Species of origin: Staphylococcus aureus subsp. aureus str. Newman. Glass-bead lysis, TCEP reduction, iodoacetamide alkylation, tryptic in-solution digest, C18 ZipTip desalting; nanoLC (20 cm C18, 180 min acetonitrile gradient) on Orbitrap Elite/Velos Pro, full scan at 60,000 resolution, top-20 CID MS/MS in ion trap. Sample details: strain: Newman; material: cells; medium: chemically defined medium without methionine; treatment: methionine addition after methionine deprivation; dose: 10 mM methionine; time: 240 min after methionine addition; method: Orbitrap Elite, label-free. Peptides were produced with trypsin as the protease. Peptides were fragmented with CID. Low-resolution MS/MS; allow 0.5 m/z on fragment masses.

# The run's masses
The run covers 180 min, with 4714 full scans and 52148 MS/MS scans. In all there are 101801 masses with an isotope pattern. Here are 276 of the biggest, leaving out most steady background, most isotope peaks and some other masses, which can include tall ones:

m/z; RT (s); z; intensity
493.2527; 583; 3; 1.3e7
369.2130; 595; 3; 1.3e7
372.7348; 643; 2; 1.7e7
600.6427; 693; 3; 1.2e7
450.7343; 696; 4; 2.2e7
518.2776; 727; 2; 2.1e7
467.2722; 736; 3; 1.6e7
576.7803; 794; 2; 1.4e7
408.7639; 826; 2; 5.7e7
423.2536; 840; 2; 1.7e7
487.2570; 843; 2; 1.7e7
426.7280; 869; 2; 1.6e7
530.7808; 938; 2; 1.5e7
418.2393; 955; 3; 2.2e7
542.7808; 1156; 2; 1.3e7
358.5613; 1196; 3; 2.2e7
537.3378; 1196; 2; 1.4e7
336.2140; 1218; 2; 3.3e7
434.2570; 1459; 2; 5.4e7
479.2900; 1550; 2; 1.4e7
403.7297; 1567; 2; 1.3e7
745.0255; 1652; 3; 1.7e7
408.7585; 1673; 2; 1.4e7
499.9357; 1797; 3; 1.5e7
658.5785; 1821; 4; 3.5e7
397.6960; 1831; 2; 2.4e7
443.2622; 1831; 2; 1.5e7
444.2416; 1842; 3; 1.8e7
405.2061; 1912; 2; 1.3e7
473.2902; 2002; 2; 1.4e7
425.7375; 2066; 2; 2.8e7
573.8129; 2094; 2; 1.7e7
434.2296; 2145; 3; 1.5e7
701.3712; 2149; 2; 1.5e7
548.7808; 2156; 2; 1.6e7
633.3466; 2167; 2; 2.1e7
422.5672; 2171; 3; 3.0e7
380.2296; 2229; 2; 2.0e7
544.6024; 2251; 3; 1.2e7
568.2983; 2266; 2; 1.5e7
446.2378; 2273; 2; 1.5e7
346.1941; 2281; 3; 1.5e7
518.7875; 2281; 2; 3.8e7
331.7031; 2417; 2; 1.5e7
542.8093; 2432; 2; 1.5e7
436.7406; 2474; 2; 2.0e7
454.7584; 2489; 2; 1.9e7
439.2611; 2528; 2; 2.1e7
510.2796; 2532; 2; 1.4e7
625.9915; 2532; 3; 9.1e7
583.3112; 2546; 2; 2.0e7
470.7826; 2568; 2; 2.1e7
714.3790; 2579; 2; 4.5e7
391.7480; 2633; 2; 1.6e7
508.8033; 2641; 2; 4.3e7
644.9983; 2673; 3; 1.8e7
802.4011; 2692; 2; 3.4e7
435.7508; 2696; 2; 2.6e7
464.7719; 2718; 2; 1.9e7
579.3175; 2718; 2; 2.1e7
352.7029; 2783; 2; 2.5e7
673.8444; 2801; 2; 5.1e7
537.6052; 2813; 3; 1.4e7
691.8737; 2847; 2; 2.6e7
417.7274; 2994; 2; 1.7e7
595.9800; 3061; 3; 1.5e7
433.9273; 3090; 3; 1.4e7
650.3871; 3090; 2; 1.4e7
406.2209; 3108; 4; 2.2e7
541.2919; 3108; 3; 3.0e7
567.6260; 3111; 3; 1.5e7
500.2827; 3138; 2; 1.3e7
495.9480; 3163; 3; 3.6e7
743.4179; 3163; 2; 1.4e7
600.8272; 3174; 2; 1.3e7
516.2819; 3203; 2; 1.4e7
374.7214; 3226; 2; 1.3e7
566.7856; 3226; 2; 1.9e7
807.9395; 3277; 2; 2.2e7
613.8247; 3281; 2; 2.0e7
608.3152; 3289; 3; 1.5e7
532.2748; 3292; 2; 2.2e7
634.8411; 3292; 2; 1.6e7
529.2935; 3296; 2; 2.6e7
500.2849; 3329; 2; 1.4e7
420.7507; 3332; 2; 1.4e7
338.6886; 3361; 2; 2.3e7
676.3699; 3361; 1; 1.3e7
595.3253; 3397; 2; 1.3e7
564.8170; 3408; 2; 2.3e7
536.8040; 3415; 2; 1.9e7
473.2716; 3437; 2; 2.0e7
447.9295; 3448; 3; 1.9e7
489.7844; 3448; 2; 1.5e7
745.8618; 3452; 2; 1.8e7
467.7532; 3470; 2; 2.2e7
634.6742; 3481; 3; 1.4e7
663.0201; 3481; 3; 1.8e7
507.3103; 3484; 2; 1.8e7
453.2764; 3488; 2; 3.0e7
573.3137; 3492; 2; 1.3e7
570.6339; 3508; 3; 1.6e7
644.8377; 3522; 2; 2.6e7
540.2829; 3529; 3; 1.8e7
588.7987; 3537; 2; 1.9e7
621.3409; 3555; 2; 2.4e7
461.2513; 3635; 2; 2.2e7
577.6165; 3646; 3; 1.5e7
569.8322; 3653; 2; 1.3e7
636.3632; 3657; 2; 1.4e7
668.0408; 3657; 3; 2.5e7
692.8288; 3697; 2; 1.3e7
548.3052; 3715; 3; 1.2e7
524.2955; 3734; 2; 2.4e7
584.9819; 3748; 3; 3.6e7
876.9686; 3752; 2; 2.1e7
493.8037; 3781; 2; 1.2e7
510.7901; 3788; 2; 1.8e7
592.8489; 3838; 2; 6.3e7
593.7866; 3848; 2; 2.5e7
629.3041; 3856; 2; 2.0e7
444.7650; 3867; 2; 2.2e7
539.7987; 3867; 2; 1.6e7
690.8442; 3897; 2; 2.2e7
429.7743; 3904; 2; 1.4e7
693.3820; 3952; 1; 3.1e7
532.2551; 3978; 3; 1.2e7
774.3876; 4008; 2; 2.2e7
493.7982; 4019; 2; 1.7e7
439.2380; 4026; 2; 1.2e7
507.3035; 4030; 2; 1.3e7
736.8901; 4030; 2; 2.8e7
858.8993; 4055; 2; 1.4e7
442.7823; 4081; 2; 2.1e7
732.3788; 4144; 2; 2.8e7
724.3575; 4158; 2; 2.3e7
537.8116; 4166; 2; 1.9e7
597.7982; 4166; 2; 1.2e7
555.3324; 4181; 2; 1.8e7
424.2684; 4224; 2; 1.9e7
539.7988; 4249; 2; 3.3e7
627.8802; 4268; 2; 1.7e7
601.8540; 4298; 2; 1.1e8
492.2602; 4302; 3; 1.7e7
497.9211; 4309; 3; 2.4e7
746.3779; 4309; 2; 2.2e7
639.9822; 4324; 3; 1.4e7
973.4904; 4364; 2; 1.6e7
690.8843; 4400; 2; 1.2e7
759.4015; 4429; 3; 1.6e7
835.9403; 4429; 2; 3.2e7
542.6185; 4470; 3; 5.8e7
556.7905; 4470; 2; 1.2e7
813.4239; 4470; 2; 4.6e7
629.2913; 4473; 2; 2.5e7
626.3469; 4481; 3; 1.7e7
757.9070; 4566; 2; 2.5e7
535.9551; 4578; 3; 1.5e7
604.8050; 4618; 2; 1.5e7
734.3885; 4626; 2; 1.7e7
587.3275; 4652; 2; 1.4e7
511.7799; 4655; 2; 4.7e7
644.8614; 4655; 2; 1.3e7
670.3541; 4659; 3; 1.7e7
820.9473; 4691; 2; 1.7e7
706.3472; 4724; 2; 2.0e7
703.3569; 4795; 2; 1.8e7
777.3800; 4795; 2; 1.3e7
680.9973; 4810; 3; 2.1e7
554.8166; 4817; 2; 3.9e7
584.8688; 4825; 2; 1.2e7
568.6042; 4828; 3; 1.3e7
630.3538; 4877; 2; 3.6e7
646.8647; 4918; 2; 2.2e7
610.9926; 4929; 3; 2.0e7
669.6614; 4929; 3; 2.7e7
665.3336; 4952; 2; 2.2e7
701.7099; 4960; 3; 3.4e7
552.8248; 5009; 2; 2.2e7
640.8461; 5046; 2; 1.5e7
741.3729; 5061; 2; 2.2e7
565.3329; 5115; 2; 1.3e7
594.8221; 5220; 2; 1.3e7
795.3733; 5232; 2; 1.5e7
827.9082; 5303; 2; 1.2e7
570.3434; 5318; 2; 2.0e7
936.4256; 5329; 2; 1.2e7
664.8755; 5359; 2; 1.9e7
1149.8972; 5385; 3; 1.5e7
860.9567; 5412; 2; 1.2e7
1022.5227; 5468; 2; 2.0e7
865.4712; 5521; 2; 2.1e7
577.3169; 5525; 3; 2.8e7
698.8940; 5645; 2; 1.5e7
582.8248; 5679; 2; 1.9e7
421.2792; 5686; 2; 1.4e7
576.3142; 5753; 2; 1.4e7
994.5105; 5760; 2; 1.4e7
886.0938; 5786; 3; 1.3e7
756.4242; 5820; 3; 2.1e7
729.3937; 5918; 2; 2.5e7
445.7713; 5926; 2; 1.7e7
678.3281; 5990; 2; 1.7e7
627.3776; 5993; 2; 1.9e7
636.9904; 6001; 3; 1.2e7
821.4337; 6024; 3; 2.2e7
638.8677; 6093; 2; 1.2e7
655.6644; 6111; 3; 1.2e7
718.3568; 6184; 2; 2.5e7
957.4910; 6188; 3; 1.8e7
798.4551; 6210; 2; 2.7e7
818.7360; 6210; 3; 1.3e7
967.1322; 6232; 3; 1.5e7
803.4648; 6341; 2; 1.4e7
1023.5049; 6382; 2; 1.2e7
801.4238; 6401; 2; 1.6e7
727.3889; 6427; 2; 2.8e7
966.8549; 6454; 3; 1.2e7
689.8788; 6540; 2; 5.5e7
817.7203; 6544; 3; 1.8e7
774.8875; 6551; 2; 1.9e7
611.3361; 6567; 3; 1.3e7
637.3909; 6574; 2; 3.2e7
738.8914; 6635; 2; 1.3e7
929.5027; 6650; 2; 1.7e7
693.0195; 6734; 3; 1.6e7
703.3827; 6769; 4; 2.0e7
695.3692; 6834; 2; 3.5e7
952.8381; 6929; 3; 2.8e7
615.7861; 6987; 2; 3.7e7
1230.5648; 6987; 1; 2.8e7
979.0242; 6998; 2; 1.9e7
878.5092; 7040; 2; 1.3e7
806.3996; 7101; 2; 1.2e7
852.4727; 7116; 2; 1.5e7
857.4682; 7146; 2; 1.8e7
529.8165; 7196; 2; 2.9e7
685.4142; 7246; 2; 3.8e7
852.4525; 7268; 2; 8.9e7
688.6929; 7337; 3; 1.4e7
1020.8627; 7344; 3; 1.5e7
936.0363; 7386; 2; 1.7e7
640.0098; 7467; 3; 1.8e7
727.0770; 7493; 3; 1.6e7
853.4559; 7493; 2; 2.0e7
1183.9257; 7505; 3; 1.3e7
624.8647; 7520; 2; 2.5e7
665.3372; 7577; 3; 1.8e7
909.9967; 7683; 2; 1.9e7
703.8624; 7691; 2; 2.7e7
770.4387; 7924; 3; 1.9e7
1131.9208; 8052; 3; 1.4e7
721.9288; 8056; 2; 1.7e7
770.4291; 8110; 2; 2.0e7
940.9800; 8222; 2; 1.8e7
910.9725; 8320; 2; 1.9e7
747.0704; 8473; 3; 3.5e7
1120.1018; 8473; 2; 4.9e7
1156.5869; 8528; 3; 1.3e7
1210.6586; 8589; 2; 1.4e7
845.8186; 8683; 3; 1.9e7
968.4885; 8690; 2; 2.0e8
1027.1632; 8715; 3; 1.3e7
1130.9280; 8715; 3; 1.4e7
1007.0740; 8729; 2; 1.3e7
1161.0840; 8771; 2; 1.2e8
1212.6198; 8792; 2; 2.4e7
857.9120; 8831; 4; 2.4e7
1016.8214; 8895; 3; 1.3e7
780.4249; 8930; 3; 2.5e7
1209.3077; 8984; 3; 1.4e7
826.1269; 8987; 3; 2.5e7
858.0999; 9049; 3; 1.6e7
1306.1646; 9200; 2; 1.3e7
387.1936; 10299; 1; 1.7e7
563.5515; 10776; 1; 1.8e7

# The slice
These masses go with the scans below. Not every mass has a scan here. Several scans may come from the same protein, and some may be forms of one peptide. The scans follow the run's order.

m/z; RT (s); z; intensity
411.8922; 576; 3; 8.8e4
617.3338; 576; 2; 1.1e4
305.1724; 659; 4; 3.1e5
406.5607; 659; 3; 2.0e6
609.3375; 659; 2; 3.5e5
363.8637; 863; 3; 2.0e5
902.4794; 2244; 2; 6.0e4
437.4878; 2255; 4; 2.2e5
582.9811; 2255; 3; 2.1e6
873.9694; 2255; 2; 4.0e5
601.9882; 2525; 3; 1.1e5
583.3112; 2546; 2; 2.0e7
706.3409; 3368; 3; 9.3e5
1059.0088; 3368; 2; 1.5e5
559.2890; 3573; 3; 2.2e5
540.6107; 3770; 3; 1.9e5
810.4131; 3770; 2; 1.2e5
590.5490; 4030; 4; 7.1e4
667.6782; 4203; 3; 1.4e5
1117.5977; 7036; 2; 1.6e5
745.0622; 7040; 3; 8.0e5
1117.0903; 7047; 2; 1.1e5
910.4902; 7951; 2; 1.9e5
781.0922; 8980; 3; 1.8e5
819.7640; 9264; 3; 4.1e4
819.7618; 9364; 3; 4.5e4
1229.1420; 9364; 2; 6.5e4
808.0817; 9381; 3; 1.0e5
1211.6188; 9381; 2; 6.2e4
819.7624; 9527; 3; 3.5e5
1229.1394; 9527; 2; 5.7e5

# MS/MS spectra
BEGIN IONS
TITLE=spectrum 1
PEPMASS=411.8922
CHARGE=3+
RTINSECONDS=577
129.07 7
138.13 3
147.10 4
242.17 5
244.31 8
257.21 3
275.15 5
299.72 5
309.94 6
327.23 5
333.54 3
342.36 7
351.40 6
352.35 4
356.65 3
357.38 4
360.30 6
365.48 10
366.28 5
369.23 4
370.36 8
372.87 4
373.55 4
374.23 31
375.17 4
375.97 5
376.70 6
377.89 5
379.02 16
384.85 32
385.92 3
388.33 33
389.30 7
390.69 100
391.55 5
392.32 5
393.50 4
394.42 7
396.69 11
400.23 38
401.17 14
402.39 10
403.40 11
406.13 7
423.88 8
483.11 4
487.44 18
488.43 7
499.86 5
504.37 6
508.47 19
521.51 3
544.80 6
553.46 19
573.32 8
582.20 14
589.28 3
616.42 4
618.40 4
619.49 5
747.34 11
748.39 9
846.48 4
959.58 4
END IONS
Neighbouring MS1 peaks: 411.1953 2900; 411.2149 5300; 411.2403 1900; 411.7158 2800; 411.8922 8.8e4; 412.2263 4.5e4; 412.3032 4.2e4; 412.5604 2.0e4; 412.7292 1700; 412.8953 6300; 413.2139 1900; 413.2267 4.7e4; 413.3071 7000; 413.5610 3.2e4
Assigned peaks:
147.10,y1 +K
275.15,y2 +K
388.33,y3 +I
487.44,y4 +V
616.42,y5 +E
508.47,y8^2+ +REN
582.20,y9^2+ +M(ox)
504.37,b4
618.40,b5 +N
747.34,b6 +E
374.23,b6^2+
846.48,b7 +V
423.88,b7^2+
959.58,b8 +I
389.30,y3 13C
488.43,y4 13C
Shortlist:
1. AM(ox)RENEVIKK | 99%
From: Glutamine synthetase (glnA, P0A040)

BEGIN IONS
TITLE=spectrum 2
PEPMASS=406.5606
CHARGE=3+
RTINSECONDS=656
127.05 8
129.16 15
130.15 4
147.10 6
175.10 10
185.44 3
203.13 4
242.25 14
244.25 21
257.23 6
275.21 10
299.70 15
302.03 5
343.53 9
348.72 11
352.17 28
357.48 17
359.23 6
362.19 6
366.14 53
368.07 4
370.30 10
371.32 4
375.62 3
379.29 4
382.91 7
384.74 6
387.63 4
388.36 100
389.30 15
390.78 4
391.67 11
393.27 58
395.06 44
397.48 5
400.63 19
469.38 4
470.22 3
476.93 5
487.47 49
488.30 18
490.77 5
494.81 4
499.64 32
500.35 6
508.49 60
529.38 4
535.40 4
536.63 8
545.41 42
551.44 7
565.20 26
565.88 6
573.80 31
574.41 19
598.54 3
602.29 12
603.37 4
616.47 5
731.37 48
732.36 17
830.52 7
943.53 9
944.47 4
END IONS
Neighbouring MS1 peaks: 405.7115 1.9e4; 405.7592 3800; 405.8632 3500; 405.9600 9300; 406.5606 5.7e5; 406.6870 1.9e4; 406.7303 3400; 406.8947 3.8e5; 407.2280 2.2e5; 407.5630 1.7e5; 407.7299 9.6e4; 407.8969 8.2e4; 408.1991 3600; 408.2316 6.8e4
Against scan 1, the neutral mass is about 15.99 Da lighter. The peaks in common include that scan's y1, y2, y3, y4, y5 and y8^2+. Shifted by that mass, divided by the ion's charge: scan 1's b5 to 602.29, b6 to 731.37, b7 to 830.52, b8 to 943.53, y9^2+ to 573.80.
Assigned peaks:
147.10,y1 +K
275.21,y2 +K
388.36,y3 +I
487.47,y4 +V
616.47,y5 +E
508.49,y8^2+ +REN
573.80,y9^2+ +M
203.13,b2 +AM
359.23,b3 +R
602.29,b5 +EN
731.37,b6 +E
830.52,b7 +V
943.53,b8 +I
129.16,y1-18
257.23,y2-18
370.30,y3-18
469.38,y4-18
175.10,a2
244.25,y4^2+ or y6^3+
366.14,b6^2+ or y6^2+
400.63,p-18^3+
389.30,y3 13C
603.37,b5 13C
732.36,b6 13C
944.47,b8 13C
Shortlist:
1. AMRENEVIKK | 99%
From: Glutamine synthetase (glnA, P0A040)

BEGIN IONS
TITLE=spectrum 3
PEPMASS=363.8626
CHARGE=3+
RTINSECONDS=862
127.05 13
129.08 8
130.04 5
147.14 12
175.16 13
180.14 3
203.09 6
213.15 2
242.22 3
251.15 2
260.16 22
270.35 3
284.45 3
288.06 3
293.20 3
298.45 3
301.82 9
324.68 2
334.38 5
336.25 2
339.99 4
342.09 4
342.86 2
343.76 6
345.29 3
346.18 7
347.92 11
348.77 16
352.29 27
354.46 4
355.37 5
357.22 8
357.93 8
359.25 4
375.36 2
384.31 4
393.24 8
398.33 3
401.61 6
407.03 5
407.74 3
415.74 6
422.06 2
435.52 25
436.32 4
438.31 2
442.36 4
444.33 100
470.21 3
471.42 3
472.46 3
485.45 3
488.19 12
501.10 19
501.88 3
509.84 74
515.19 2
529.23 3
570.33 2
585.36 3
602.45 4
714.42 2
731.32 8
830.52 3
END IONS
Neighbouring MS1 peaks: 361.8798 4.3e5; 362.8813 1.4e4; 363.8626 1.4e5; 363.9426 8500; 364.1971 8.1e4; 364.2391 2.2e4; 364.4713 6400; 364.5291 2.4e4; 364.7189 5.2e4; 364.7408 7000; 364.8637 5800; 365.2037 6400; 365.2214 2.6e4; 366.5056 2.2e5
Relative to scan 2, the neutral mass is about 128.09 Da lighter. The peaks in common include that scan's b2 and y1. Shifted by that mass, divided by the ion's charge: that scan's y3 to 260.16 (y2 here), y8^2+ to 444.33 (y7^2+ here), y9^2+ to 509.84 (y8^2+ here).
Assigned peaks:
147.14,y1 +K
260.16,y2 +I
444.33,y7^2+
509.84,y8^2+ +M
203.09,b2 +AM
415.74,b7^2+
129.08,y1-18
175.16,a2
301.82,y5^2+ or b5^2+
488.19,b4 or y4
Shortlist:
1. AMRENEVIK | 99%
From: Glutamine synthetase (glnA, P0A040)

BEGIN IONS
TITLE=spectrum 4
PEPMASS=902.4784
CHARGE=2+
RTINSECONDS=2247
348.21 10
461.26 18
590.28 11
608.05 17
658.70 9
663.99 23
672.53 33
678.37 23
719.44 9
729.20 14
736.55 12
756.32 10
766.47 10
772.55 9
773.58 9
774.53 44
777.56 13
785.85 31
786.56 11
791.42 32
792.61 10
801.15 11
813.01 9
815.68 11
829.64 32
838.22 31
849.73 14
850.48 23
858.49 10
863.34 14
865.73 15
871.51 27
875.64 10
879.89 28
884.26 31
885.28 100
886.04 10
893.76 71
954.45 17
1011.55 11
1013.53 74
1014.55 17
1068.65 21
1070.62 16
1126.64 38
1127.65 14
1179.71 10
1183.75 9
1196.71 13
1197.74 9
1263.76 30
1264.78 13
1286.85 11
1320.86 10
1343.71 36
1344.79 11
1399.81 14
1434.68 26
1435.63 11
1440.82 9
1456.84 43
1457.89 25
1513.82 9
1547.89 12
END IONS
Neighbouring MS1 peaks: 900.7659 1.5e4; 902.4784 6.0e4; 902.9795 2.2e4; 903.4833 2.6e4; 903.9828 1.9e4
Assigned peaks:
348.21,y3 +NSK
461.26,y4 +I
736.55,y6 +QF
850.48,y7 +N
1013.53,y8 +Y
1126.64,y9 +I
1263.76,y10 +H
1434.68,y12 +GN
1547.89,y13 +L
774.53,y13^2+
678.37,b6
791.42,b7 +I
954.45,b8 +Y
1068.65,b9 +N
1196.71,b10 +Q
1343.71,b11 +F
672.53,b11^2+
1456.84,b12 +I
785.85,b13^2+ +N
829.64,b14^2+ +S
719.44,y6-17
1179.71,b10-17
893.76,p-18^2+
792.61,b7 13C
1014.55,y8 13C
1127.65,y9 13C
1197.74,b10 13C
1264.78,y10 13C
1344.79,b11 13C
1435.63,y12 13C
1457.89,b12 13C
Shortlist:
1. (cam)-KALGNHIYNQFINSK | 40%
2. K(cam)ALGNHIYNQFINSK | 10%
From: Glutamine synthetase (glnA, P0A040), if the peptide is right

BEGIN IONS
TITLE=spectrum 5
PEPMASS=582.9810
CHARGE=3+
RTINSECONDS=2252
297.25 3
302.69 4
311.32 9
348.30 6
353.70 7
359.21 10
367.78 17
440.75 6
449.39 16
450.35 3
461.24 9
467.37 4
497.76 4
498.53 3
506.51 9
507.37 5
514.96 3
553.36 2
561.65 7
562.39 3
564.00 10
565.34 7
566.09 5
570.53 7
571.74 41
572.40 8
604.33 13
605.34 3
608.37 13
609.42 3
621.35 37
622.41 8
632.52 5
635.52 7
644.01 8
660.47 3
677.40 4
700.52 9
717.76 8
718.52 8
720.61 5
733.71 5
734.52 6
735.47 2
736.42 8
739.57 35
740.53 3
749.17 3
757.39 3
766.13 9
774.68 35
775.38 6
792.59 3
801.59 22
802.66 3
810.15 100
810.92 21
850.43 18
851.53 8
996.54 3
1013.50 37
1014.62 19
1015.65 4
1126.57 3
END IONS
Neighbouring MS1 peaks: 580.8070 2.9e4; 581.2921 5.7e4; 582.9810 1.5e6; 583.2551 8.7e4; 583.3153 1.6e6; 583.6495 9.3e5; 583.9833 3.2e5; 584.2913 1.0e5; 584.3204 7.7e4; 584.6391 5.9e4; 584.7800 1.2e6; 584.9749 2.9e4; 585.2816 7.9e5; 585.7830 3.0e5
Assigned peaks:
348.30,y3 +NSK
461.24,y4 +I
608.37,y5 +F
736.42,y6 +Q
850.43,y7 +N
1013.50,y8 +Y
1126.57,y9 +I
564.00,y9^2+
632.52,y10^2+ +H
717.76,y12^2+ +GN
774.68,y13^2+ +L
810.15,y14^2+ +A
621.35,b6
311.32,b6^2+
734.52,b7 +I
367.78,b7^2+
449.39,b8^2+ +Y
506.51,b9^2+ +N
644.01,b11^2+ +QF
700.52,b12^2+ +I
757.39,b13^2+ +N
604.33,b6-17
359.21,b7-17^2+ or b7-18^2+
605.34,b6-17 13C
609.42,y5 13C
622.41,b6 13C
735.47,b7 13C
851.53,y7 13C
1014.62,y8 13C
Shortlist:
1. KALGNHIYNQFINSK | 99%
From: Glutamine synthetase (glnA, P0A040)

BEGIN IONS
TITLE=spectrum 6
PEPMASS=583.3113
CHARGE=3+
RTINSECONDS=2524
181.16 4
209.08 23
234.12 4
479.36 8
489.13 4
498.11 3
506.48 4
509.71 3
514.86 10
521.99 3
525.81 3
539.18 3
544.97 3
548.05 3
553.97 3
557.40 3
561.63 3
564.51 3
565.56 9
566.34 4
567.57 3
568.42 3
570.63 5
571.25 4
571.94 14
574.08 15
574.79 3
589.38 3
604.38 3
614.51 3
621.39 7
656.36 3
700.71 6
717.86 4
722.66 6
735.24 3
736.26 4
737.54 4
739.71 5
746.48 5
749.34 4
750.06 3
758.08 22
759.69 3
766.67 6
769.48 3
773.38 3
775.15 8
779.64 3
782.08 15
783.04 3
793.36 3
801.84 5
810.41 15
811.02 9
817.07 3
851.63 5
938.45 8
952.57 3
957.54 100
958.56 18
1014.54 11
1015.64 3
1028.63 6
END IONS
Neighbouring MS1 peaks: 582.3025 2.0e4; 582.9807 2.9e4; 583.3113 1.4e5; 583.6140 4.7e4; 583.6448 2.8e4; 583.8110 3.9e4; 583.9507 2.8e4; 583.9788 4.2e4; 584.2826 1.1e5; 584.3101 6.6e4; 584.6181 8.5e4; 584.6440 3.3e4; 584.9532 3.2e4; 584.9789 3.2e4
Assigned peaks:
234.12,y2 +SK
737.54,y6
1014.54,y8 +YN
564.51,y9^2+ +I
775.15,y13^2+
810.41,y14^2+ +A
621.39,b6
506.48,b9^2+ +IYN
758.08,b13^2+
604.38,b6-17
1015.64,y8 13C
Shortlist:
1. KALGNHIYNQFIN(deam)SK | 40%
2. KALGNHIYN(deam)QFINSK | 35%
3. KALGNHIYNQ(deam)FINSK | 25%
From: Glutamine synthetase (glnA, P0A040)

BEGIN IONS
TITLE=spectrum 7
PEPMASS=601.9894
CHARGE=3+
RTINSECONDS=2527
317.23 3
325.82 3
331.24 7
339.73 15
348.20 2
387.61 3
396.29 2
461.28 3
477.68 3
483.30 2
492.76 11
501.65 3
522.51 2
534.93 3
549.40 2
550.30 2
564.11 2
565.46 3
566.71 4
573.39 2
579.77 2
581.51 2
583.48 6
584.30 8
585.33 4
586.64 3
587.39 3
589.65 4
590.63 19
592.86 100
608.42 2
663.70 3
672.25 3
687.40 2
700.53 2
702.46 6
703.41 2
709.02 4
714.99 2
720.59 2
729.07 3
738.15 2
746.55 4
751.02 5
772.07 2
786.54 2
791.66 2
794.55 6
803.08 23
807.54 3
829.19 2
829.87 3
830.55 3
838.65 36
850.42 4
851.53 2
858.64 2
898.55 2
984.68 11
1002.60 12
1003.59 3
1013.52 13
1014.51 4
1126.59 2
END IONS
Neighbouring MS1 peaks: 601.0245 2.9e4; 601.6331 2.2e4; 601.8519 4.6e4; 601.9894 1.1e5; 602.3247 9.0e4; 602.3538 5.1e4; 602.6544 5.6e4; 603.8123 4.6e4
Relative to scan 5, the neutral mass is about 57.03 Da heavier. Recurring here: scan 5's y3, y4, y5, y7, y8 and y9. Moved by the same mass, divided by the ion's charge: that scan's b6^2+ to 339.73, b7^2+ to 396.29, b9^2+ to 534.93, b12^2+ to 729.07, y12^2+ to 746.55.
Assigned peaks:
348.20,y3 +NSK
461.28,y4 +I
608.42,y5 +F
850.42,y7 +NQ
1013.52,y8 +Y
1126.59,y9 +I
746.55,y12^2+ +GNH(cam)
803.08,y13^2+ +L
838.65,y14^2+ +A
339.73,b6^2+
396.29,b7^2+ +I
534.93,b9^2+ +YN
729.07,b12^2+ +QFI
851.53,y7 13C
1014.51,y8 13C
Shortlist:
1. KALGNH(cam)IYNQFINSK | 70%
From: Glutamine synthetase (glnA, P0A040), if the peptide is right

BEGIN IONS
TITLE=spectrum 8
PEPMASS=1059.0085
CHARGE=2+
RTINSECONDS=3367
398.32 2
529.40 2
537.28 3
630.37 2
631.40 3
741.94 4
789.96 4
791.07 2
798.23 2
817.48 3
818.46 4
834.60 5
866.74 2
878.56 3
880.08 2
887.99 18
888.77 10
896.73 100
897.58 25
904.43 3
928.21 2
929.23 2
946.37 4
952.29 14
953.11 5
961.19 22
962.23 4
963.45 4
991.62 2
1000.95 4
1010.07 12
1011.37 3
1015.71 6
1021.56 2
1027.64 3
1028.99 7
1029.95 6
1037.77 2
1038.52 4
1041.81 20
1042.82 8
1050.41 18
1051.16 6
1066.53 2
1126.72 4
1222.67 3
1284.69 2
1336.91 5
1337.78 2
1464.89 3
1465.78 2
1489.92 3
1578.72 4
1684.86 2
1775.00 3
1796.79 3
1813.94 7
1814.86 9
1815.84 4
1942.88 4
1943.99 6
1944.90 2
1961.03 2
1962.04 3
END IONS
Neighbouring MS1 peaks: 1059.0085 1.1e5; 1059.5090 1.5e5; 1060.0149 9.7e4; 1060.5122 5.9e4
Assigned peaks:
834.60,y6
896.73,y14^2+
961.19,y15^2+ +E
878.56,b8
991.62,b9 +I
1684.86,b14
1813.94,b15 +E
1942.88,b16 +E
817.48,y6-17
946.37,y7-17
1222.67,y9-17
1578.72,y12-17
1775.00,y14-17
952.29,y15-18^2+
1796.79,b15-17
1814.86,b15 13C
1943.99,b16 13C
Shortlist:
1. VPEPVNQNIYEMNREER | 99%
From: Glutamine synthetase (glnA, P0A040)

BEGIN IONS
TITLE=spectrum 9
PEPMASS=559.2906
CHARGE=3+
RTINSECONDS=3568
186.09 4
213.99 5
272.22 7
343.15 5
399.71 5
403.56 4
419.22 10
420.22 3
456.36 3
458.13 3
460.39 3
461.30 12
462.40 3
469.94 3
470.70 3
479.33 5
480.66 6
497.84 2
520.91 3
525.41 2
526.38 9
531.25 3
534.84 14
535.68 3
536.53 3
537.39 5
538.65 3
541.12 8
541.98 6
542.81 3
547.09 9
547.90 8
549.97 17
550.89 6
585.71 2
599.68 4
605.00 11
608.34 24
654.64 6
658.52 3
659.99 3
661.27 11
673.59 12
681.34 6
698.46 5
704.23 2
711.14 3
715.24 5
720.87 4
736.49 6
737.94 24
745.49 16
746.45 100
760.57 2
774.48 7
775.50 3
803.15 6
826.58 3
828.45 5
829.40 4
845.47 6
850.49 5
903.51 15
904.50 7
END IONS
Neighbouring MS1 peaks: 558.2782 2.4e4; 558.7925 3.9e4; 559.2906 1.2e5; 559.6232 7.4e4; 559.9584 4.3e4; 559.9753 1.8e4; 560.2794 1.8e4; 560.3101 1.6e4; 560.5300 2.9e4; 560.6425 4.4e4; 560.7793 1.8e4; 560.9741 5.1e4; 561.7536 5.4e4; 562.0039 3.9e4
Relative to scan 5, the neutral mass is about 71.07 Da lighter. Recurring here: that scan's y4, y6 and y7.
Assigned peaks:
461.30,y4
736.49,y6 +QF
850.49,y7 +N
661.27,y10^2+ +H(cam)IY
746.45,y12^2+ +GN
826.58,b7
534.84,b9^2+ +NQ
608.34,y5 or b10^2+
462.40,y4 13C
Shortlist:
1. ALGNH(cam)IYNQFINSK | 65%
From: Glutamine synthetase (glnA, P0A040), if the peptide is right

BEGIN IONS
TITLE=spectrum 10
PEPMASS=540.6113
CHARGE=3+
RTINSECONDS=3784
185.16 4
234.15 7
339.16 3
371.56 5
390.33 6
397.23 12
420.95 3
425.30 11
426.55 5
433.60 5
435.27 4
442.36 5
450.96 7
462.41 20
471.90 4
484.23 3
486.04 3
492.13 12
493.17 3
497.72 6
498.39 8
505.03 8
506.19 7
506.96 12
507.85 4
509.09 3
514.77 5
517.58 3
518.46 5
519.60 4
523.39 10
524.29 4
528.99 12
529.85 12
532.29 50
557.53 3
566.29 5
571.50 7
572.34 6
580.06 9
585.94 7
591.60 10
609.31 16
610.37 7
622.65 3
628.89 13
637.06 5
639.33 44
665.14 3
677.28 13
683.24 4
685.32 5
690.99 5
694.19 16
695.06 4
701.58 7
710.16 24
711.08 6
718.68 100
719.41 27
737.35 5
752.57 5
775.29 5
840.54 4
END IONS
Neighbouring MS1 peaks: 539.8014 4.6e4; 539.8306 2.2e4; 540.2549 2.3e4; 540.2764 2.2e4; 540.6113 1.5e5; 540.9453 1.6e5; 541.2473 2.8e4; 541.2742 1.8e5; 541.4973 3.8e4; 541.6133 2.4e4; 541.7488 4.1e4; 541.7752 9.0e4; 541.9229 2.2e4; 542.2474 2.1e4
Against scan 5, this peptide measures about 127.11 Da lighter. Shifted by that mass, divided by the ion's charge: that scan's b11^2+ to 580.06 (b10^2+ here), b13^2+ to 694.19 (b12^2+ here), y6 to 609.31 (y5 here).
Assigned peaks:
234.15,y2 +SK
462.41,y4 +IN(deam)
609.31,y5 +F
718.68,y12^2+
185.16,b2 +AL
580.06,b10^2+
694.19,b12^2+ +IN(deam)
719.41,y6-18
610.37,y5 13C
Shortlist:
1. ALGNHIYNQFIN(deam)SK | 95%
From: Glutamine synthetase (glnA, P0A040)

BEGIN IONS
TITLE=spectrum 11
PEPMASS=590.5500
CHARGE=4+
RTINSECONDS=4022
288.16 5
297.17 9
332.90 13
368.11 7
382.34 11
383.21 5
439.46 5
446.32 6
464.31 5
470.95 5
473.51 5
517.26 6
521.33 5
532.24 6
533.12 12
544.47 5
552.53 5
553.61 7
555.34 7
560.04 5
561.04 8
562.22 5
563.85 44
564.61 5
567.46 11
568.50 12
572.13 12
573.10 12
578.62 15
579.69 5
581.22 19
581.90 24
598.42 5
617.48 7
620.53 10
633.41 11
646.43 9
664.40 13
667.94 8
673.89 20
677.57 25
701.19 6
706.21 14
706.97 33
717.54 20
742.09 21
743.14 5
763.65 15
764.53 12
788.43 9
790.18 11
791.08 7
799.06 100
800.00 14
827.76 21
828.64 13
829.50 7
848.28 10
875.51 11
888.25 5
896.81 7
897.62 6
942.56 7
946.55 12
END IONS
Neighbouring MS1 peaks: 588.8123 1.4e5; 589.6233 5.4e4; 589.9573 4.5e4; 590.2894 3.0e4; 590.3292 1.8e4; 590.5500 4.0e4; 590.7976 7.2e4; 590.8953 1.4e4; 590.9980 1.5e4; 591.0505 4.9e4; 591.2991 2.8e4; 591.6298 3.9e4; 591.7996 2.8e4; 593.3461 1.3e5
Assigned peaks:
563.85,y8^2+
620.53,y9^2+ +I
742.09,y11^2+ +QN(deam)
799.06,y12^2+ +N
533.12,y12^3+
848.28,y13^2+ +V
673.89,y16^3+ +PEP
706.97,y17^3+ +V
567.46,b5
664.40,b6 +P
332.90,b6^2+
382.34,b7^2+ +V
561.04,b10^2+ +NQN(deam)
617.48,b11^2+ +I
646.43,b6-18
763.65,b13^2+ or b7
Shortlist:
1. LKVPEPVNQN(deam)IYEMNREER | 60%
2. LKVPEPVNQ(deam)NIYEMNREER | 25%
3. LKVPEPVN(deam)QNIYEMNREER | 10%
From: Glutamine synthetase (glnA, P0A040)

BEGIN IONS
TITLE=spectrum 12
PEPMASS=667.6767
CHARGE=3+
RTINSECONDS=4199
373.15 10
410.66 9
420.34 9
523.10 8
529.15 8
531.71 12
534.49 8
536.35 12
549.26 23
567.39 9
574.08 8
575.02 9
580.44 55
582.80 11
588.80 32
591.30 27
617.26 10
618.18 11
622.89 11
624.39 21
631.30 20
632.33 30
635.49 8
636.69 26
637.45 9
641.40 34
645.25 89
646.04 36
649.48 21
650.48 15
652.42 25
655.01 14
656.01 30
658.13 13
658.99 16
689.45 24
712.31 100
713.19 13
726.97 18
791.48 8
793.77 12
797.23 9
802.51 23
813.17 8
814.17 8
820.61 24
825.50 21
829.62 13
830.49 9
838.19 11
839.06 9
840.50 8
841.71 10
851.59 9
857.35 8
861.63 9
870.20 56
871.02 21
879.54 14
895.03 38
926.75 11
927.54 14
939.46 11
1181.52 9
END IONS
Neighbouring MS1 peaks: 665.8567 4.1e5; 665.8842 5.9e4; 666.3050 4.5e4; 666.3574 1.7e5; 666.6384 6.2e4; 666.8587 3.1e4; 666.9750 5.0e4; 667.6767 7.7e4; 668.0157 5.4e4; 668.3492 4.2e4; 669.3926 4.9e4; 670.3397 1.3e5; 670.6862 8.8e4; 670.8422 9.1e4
Assigned peaks:
420.34,y3 +MNR
549.26,y4 +E
712.31,y5 +Y
825.50,y6 +I
939.46,y7 +N
534.49,y8^2+ +Q
1181.52,y9 +N
591.30,y9^2+
689.45,y11^2+ +PV
624.39,b5
820.61,b7 +PV
588.80,b10^2+ +NQN
645.25,b11^2+ +I
726.97,b12^2+ +Y
791.48,b13^2+ +E
802.51,y13^2+ or b7-18
713.19,y5 13C
Shortlist:
1. (cam)-LKVPEPVNQNIYEMNR | 45%
2. LK(cam)VPEPVNQNIYEMNR | 20%
From: Glutamine synthetase (glnA, P0A040), if the peptide is right

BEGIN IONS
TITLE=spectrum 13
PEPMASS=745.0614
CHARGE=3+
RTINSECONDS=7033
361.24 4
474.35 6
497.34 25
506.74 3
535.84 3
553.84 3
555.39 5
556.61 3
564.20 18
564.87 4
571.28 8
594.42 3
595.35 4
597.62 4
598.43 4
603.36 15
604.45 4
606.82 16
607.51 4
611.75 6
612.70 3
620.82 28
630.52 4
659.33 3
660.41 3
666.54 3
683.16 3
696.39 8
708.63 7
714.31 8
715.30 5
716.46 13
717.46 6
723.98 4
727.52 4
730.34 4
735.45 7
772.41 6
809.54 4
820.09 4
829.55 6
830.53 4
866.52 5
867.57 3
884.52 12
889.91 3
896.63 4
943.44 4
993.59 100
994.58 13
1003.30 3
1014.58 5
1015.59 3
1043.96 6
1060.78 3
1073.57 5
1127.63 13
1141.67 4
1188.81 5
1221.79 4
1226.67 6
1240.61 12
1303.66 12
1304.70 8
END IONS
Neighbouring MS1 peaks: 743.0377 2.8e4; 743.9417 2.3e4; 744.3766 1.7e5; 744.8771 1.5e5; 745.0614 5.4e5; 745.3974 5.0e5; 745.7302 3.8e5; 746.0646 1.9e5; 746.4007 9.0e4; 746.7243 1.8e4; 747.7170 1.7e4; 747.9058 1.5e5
Assigned peaks:
595.35,y5
809.54,y7 +TL
896.63,y8 +S
993.59,y9 +P
497.34,y9^2+
553.84,y10^2+ +L
1221.79,y11 +D
714.31,b6
884.52,b8 +GI
1127.63,b10 +QD
564.20,b10^2+
1240.61,b11 +L
620.82,b11^2+
820.09,b15^2+
866.52,b8-18
867.57,b8-18 13C
Shortlist:
1. EEREAVGIQDLPSTLYTALK | 99%
From: Glutamine synthetase (glnA, P0A040)

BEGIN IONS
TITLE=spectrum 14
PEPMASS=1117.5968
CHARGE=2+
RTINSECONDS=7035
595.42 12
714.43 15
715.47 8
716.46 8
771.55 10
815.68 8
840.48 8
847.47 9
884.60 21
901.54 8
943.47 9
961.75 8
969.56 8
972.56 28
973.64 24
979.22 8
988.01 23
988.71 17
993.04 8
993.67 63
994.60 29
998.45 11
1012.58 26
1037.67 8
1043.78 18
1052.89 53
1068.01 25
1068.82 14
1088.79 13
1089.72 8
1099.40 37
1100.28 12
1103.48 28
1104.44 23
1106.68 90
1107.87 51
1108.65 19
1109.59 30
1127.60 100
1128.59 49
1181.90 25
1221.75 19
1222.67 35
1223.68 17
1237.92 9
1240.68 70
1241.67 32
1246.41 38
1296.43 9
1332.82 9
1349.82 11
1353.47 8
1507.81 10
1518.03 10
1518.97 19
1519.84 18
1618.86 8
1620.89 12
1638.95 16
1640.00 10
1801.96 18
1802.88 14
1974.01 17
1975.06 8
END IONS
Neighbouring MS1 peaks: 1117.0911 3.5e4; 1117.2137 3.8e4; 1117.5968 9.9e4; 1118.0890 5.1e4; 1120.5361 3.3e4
Assigned peaks:
595.42,y5
993.67,y9
1106.68,y10 +L
1221.75,y11 +D
1349.82,y12 +Q
1618.86,y15 +VGI
1052.89,y19^2+
714.43,b6
771.55,b7 +G
884.60,b8 +I
1012.58,b9 +Q
1127.60,b10 +D
1240.68,b11 +L
1638.95,b15
1801.96,b16 +Y
1974.01,b18 +TA
1088.79,y10-18
1332.82,y12-17
1109.59,b10-18
1222.67,b11-18
1507.81,b14-18
1620.89,b15-18
715.47,b6 13C
1107.87,y10 13C
1128.59,b10 13C
1241.67,b11 13C
1640.00,b15 13C
1802.88,b16 13C
Shortlist:
1. EEREAVGIQDLPSTLYTALK selected as M+1 | 99%
From: Glutamine synthetase (glnA, P0A040)

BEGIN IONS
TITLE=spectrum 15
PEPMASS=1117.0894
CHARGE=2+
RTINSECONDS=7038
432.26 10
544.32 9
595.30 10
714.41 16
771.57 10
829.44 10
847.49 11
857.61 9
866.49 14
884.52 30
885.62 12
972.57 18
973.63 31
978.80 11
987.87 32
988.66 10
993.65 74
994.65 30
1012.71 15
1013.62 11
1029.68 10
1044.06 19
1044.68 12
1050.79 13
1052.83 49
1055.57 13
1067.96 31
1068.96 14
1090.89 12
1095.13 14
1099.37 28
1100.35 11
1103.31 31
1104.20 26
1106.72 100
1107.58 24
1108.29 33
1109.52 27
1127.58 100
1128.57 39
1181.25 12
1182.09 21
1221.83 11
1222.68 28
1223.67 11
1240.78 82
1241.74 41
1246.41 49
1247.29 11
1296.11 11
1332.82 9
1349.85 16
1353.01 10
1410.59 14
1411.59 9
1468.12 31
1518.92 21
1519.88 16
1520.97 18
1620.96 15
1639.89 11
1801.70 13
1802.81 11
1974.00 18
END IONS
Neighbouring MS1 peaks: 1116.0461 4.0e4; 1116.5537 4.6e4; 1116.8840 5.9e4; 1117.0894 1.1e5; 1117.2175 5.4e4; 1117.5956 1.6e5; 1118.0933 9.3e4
The same neutral mass as scan 13, at another charge and at about the same time. Recurring here: that scan's b6, b8, b10, b11, y5, y9 and y11.
Assigned peaks:
432.26,y4
595.30,y5 +Y
993.65,y9
1106.72,y10 +L
1221.83,y11 +D
1349.85,y12 +Q
1519.88,y14 +GI
1052.83,y19^2+
544.32,b4
714.41,b6 +AV
771.57,b7 +G
884.52,b8 +I
1012.71,b9 +Q
1127.58,b10 +D
1240.78,b11 +L
1974.00,b18
1332.82,y12-17
866.49,b8-18
1222.68,b11-18
1620.96,b15-18
987.87,b18^2+ or y18^2+
1108.29,p-18^2+
885.62,b8 13C
1013.62,b9 13C
1107.58,y10 13C
1128.57,b10 13C
1241.74,b11 13C
1520.97,y14 13C
Shortlist:
1. EEREAVGIQDLPSTLYTALK | 99%
From: Glutamine synthetase (glnA, P0A040)

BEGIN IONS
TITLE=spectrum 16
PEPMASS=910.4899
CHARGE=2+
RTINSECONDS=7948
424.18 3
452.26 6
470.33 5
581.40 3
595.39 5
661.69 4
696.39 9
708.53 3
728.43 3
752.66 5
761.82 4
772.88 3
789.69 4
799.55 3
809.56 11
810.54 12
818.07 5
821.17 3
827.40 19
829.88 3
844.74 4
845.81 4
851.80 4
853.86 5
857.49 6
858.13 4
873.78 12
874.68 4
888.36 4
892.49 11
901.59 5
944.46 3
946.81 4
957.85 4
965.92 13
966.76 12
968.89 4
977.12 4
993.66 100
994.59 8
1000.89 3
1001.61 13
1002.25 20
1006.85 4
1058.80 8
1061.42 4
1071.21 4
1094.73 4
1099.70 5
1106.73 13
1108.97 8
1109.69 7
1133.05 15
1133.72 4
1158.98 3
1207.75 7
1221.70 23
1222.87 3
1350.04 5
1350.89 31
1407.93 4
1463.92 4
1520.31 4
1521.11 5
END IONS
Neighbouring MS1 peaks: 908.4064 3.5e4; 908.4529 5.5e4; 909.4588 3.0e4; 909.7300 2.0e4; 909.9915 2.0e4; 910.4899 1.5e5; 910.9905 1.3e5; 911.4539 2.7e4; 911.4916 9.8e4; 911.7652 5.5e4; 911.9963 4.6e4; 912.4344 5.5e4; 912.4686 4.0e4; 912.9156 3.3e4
Relative to scan 13, this peptide measures about 413.20 Da lighter. Recurring here: scan 13's y5, y7, y9 and y11. Moved by the same mass: scan 13's b11 to 827.40 (b8 here).
Assigned peaks:
595.39,y5
708.53,y6 +L
809.56,y7 +T
993.66,y9 +PS
1106.73,y10 +L
1221.70,y11 +D
1350.89,y12 +Q(deam)
1463.92,y13 +I
470.33,b5
827.40,b8 +Q(deam)DL
452.26,b5-18
581.40,b6-18
696.39,b7-18
1094.73,b11-18
1207.75,b12-18
810.54,y15^2+ or b8-17
901.59,p-18^2+
1222.87,y11 13C
Shortlist:
1. EAVGIQ(deam)DLPSTLYTALK | 99%
From: Glutamine synthetase (glnA, P0A040)

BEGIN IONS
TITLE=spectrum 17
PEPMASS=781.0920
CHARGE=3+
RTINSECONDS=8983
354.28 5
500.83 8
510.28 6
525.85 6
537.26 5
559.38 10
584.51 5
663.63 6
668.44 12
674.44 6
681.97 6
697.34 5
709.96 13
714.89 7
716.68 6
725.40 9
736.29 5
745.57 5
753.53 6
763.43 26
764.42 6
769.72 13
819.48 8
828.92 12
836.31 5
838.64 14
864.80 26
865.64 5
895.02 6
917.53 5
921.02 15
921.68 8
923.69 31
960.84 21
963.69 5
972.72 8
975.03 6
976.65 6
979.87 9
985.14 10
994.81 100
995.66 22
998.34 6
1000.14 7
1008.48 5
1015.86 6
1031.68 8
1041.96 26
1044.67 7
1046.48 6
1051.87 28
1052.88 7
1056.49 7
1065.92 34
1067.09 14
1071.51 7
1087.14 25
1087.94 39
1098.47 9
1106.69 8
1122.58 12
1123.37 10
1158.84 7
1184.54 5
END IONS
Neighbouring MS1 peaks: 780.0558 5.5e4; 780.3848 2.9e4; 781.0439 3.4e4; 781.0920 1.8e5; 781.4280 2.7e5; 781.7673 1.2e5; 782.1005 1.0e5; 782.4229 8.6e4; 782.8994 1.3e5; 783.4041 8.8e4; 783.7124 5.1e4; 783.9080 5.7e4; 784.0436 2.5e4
Assigned peaks:
559.38,y5
674.44,y6 +D
1044.67,y10
763.43,y15^2+
864.80,y17^2+ +MA
994.81,y19^2+ +PY
1051.87,y20^2+ +N
1087.14,y21^2+ +A
725.40,y21^3+
1122.58,y22^2+ +A
354.28,b4
500.83,b10^2+
1071.51,b11 +A
1184.54,b12 +I
1098.47,b22^2+
Shortlist:
1. PAANPYMALAAILEAGLDGIKNK | 99%
From: Glutamine synthetase (glnA, P0A040)

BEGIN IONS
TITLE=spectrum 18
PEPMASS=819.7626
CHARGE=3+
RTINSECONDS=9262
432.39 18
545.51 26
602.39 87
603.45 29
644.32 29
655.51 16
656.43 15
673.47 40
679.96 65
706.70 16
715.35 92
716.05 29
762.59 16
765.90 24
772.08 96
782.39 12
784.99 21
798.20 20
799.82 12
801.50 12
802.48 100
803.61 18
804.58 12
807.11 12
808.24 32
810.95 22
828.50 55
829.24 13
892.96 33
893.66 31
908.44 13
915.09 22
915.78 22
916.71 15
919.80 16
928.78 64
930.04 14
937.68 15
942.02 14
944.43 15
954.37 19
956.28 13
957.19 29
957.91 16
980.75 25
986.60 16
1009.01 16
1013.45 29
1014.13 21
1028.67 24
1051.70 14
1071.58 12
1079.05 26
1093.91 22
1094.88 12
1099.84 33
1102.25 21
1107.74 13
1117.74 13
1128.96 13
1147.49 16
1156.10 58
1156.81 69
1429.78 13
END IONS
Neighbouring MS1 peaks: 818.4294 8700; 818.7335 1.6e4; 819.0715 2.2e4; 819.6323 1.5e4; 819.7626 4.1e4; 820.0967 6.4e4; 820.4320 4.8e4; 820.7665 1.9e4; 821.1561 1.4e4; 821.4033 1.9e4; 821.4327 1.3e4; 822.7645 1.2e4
Assigned peaks: none
Shortlist: not identified

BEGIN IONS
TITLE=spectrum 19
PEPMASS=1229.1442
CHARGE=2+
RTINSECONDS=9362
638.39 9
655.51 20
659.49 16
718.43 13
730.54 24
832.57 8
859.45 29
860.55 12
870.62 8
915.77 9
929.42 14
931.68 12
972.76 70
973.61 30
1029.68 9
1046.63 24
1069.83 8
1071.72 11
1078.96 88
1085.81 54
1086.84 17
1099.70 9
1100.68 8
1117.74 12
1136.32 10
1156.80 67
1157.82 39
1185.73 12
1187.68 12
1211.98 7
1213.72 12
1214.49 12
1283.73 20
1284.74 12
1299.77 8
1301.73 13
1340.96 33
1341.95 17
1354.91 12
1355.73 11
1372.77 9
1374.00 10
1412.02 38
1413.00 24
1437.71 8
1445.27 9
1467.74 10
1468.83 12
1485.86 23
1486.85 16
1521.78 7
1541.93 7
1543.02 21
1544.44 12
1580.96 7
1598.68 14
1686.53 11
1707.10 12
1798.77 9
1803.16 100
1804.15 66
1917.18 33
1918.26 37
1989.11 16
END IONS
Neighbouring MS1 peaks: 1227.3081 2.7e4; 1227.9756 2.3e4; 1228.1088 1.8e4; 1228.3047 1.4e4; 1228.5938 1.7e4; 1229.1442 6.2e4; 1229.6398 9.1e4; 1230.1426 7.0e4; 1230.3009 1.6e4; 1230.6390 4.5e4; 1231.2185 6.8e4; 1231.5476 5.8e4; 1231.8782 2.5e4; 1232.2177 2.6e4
Assigned peaks:
659.49,y6
730.54,y7 +A
972.76,y9 +LE
1085.81,y10 +I
1156.80,y11 +A
1340.96,y13 +LA
1412.02,y14 +A
1543.02,y15 +M
1803.16,y17 +PY
1917.18,y18 +N
1078.96,y21^2+ +PAA
1136.32,y22^2+ +D
1185.73,y23^2+ +V
655.51,b7
1046.63,b10 +PYM
1117.74,b11 +A
1301.73,b13 +LA
1372.77,b14 +A
1485.86,b15 +I
1069.83,y21-18^2+
638.39,b7-17
1029.68,b10-17
1099.70,b11-18
1213.72,b12-17
1283.73,b13-18
1468.83,b15-17
1580.96,b16-18
973.61,y9 13C
1086.84,y10 13C
1157.82,y11 13C
1341.95,y13 13C
1413.00,y14 13C
1486.85,b15 13C
1804.15,y17 13C
1918.26,y18 13C
Shortlist:
1. SVDPAANPYMALAAILEAGLD(cam)GIK | 40%
2. SVDPAANPYMALAAILEAGLDGIK(cam) | 25%
From: Glutamine synthetase (glnA, P0A040), if the peptide is right

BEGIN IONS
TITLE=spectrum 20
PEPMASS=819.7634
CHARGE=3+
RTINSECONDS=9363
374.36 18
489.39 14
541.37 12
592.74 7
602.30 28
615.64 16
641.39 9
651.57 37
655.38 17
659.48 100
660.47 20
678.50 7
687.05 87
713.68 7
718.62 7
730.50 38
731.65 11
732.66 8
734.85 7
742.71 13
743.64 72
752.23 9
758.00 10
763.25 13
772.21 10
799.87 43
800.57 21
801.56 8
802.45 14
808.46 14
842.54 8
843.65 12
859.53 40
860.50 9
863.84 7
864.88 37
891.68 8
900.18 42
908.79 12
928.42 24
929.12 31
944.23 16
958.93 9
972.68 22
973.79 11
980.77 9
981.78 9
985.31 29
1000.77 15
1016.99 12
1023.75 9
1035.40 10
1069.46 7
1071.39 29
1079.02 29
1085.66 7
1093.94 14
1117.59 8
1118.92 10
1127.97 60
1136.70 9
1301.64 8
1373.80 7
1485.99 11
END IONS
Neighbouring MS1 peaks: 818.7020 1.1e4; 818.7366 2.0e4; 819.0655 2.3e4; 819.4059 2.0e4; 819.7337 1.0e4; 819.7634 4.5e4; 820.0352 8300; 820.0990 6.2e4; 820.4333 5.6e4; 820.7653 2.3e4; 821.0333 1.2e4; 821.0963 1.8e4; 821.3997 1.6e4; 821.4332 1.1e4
Assigned peaks:
489.39,y4
602.30,y5 +L
659.48,y6 +G
730.50,y7 +A
859.53,y8 +E
972.68,y9 +L
1085.66,y10 +I
772.21,y15^2+
1079.02,y21^2+
541.37,b6
655.38,b7 +N
1117.59,b11
1301.64,b13 +LA
651.57,b13^2+
687.05,b14^2+ +A
743.64,b15^2+ +I
799.87,b16^2+ +L
864.88,b17^2+ +E
900.18,b18^2+ +A
928.42,b19^2+ +G
985.31,b20^2+ +L
1071.39,b21^2+ +D(cam)
641.39,y6-18
842.54,y8-17
660.47,y6 13C
731.65,y7 13C
860.50,y8 13C
973.79,y9 13C
Shortlist:
1. SVDPAANPYMALAAILEAGLD(cam)GIK | 50%
2. SVDPAANPYMALAAILEAGLDGIK(cam) | 20%
From: Glutamine synthetase (glnA, P0A040), if the peptide is right

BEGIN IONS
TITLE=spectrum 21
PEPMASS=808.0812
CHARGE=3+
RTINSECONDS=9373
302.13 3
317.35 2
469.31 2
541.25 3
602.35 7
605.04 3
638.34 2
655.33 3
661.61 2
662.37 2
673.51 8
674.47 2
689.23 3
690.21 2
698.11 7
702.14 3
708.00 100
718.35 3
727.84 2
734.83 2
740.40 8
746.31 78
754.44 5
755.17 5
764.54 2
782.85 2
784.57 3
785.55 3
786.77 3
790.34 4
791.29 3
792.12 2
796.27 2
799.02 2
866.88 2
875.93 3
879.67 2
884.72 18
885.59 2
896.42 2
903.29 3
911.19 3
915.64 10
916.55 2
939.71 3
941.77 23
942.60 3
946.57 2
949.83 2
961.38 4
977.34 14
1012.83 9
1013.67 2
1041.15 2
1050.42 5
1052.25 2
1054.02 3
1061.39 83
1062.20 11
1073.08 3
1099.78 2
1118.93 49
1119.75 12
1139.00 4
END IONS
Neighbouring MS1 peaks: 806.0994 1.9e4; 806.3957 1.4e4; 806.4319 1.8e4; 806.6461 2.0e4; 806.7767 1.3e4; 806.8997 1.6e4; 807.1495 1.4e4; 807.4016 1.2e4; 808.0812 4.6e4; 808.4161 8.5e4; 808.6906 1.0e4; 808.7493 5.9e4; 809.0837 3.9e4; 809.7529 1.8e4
Assigned peaks:
602.35,y6
673.51,y7 +A
689.23,y14^2+
754.44,y15^2+ +M
884.72,y17^2+ +PY
941.77,y18^2+ +N
977.34,y19^2+ +A
1012.83,y20^2+ +A
1061.39,y21^2+ +P
1118.93,y22^2+ +D
302.13,b3 +SVD
541.25,b6 +PAA
915.64,b9 +NPY
911.19,b18^2+
939.71,b19^2+ +G
638.34,b7-17
674.47,y7 13C
916.55,b9 13C
Shortlist:
1. SVDPAANPYMALAAILEAGLDGIK, carrying a sodium ion in place of a proton (+21.982 Da) at an undetermined site | 90%
From: Glutamine synthetase (glnA, P0A040)

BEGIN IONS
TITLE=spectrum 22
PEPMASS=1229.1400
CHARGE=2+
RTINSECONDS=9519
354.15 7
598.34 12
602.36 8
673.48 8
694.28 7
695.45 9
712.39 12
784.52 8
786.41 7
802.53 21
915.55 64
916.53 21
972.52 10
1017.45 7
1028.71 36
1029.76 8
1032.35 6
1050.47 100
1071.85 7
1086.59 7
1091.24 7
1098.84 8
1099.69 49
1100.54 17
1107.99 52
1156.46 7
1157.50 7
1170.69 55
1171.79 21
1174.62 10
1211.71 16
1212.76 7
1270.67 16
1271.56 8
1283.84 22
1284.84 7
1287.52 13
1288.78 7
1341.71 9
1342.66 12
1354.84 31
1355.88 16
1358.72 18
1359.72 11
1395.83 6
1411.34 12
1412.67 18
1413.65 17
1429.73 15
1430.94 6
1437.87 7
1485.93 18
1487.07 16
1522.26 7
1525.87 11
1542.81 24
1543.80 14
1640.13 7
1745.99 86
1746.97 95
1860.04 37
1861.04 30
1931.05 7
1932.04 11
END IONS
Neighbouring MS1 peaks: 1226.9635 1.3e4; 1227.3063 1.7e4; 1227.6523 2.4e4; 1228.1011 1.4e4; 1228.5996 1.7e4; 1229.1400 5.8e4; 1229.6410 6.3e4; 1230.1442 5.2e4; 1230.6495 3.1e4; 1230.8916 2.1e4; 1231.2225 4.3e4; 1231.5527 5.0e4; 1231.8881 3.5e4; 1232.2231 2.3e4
Assigned peaks:
602.36,y6
673.48,y7 +A
802.53,y8 +E
915.55,y9 +L
1028.71,y10 +I
1099.69,y11 +A
1170.69,y12 +A
1283.84,y13 +L
1354.84,y14 +A
1485.93,y15 +M
1745.99,y17 +PY
1860.04,y18 +N
1931.05,y19 +A
1050.47,y21^2+ +PA
598.34,b6
712.39,b7 +N
972.52,b9 +PY
1174.62,b11 +MA
1287.52,b12 +L
1358.72,b13 +A
1429.73,b14 +A
1542.81,b15 +I
784.52,y8-18
694.28,b7-18
695.45,b7-17
1086.59,b10-17
1156.46,b11-18
1157.50,b11-17
1270.67,b12-17
1341.71,b13-17
1412.67,b14-17
1525.87,b15-17
916.53,y9 13C
1029.76,y10 13C
1100.54,y11 13C
1171.79,y12 13C
1271.56,b12-17 13C
1284.84,y13 13C
1355.88,y14 13C
1359.72,b13 13C
1413.65,b14-17 13C
1487.07,y15 13C
1543.80,b15 13C
1746.97,y17 13C
1861.04,y18 13C
Shortlist:
1. SVD(cam)PAANPYMALAAILEAGLDGIK | 20%
2. (cam)-SVDPAANPYMALAAILEAGLDGIK | 20%
From: Glutamine synthetase (glnA, P0A040), if the peptide is right

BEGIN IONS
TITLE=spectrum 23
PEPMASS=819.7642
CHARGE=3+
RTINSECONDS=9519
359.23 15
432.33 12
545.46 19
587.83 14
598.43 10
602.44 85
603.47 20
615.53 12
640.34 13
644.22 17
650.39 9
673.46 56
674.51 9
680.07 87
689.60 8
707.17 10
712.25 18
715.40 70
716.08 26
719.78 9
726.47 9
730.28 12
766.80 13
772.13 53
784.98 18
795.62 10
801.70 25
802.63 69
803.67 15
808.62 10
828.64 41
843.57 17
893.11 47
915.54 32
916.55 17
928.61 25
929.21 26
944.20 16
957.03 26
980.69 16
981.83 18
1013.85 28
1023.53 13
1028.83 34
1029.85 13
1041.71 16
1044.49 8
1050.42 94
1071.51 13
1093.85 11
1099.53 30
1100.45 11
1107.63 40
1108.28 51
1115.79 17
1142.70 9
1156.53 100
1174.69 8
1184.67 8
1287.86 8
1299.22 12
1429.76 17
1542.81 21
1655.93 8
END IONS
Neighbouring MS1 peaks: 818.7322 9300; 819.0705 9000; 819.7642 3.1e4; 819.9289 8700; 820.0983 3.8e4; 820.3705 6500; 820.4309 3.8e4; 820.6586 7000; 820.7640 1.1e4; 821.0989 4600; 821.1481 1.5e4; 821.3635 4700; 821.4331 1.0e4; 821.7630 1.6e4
Against scan 21, the neutral mass is about 35.05 Da heavier. Recurring here: scan 21's y6 and y7. Shifted by that mass, divided by the ion's charge: scan 21's b18^2+ to 928.61, b19^2+ to 957.03.
Assigned peaks:
432.33,y4
545.46,y5 +L
602.44,y6 +G
673.46,y7 +A
802.63,y8 +E
915.54,y9 +L
1028.83,y10 +I
1050.42,y21^2+
1107.63,y22^2+ +D
359.23,b3 +(cam)-SVD
598.43,b6 +PAA
712.25,b7 +N
1174.69,b11
1287.86,b12 +L
680.07,b13^2+ +A
1429.76,b14 +A
715.40,b14^2+
1542.81,b15 +I
772.13,b15^2+
1655.93,b16 +L
828.64,b16^2+
893.11,b17^2+ +E
928.61,b18^2+ +A
957.03,b19^2+ +G
1013.85,b20^2+ +L
1071.51,b21^2+ +D
1099.53,b22^2+ or y11
1156.53,b11-18 or b23^2+
603.47,y6 13C
674.51,y7 13C
803.67,y8 13C
916.55,y9 13C
1029.85,y10 13C
Shortlist:
1. (cam)-SVDPAANPYMALAAILEAGLDGIK | 65%
From: Glutamine synthetase (glnA, P0A040), if the peptide is right

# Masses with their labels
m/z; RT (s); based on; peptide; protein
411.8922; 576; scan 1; AM(ox)RENEVIKK; glnA
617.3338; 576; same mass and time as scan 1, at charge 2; AM(ox)RENEVIKK; glnA
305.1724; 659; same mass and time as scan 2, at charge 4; AMRENEVIKK; glnA
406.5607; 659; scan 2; AMRENEVIKK; glnA
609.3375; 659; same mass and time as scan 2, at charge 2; AMRENEVIKK; glnA
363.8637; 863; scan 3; AMRENEVIK; glnA
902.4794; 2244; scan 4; (cam)-KALGNHIYNQFINSK (only a guess); glnA, if the peptide is right
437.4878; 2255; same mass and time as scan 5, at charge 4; KALGNHIYNQFINSK; glnA
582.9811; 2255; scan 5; KALGNHIYNQFINSK; glnA
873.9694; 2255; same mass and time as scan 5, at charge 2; KALGNHIYNQFINSK; glnA
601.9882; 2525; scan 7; KALGNH(cam)IYNQFINSK (uncertain); glnA, if the peptide is right
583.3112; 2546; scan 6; KALGNHIYNQFIN(deam)SK (site uncertain); glnA
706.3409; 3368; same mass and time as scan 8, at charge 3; VPEPVNQNIYEMNREER; glnA
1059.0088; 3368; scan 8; VPEPVNQNIYEMNREER; glnA
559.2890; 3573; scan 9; ALGNH(cam)IYNQFINSK (uncertain); glnA, if the peptide is right
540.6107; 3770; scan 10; ALGNHIYNQFIN(deam)SK; glnA
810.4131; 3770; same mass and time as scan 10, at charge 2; ALGNHIYNQFIN(deam)SK; glnA
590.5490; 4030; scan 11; LKVPEPVNQN(deam)IYEMNREER (site uncertain); glnA
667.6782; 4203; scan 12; (cam)-LKVPEPVNQNIYEMNR (only a guess); glnA, if the peptide is right
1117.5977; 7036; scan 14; EEREAVGIQDLPSTLYTALK selected as M+1; glnA
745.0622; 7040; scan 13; EEREAVGIQDLPSTLYTALK; glnA
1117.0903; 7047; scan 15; EEREAVGIQDLPSTLYTALK; glnA
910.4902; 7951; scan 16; EAVGIQ(deam)DLPSTLYTALK; glnA
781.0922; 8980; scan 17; PAANPYMALAAILEAGLDGIKNK; glnA
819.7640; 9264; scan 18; unlabelled; -
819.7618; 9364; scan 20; SVDPAANPYMALAAILEAGLD(cam)GIK (uncertain); glnA, if the peptide is right
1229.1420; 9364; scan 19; SVDPAANPYMALAAILEAGLD(cam)GIK (only a guess); glnA, if the peptide is right
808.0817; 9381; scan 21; SVDPAANPYMALAAILEAGLDGIK and a sodium ion in place of a proton (+21.982 Da), position not fixed by the fragments; glnA
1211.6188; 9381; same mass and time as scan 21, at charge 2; SVDPAANPYMALAAILEAGLDGIK, carrying a sodium ion in place of a proton (+21.982 Da) at an undetermined site; glnA
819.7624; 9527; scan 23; (cam)-SVDPAANPYMALAAILEAGLDGIK (uncertain); glnA, if the peptide is right
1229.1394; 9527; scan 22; SVD(cam)PAANPYMALAAILEAGLDGIK (only a guess); glnA, if the peptide is right

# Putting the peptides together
- Scans 1, 2, 3, 5, 6, 8, 10, 11, 13, 14, 15, 16, 17 and 21: 10 peptides of Glutamine synthetase (glnA, P0A040). These scans cover residues 338-423 of its 446 residues. Scans 4, 7, 9, 12, 19, 20, 22 and 23 may belong here too.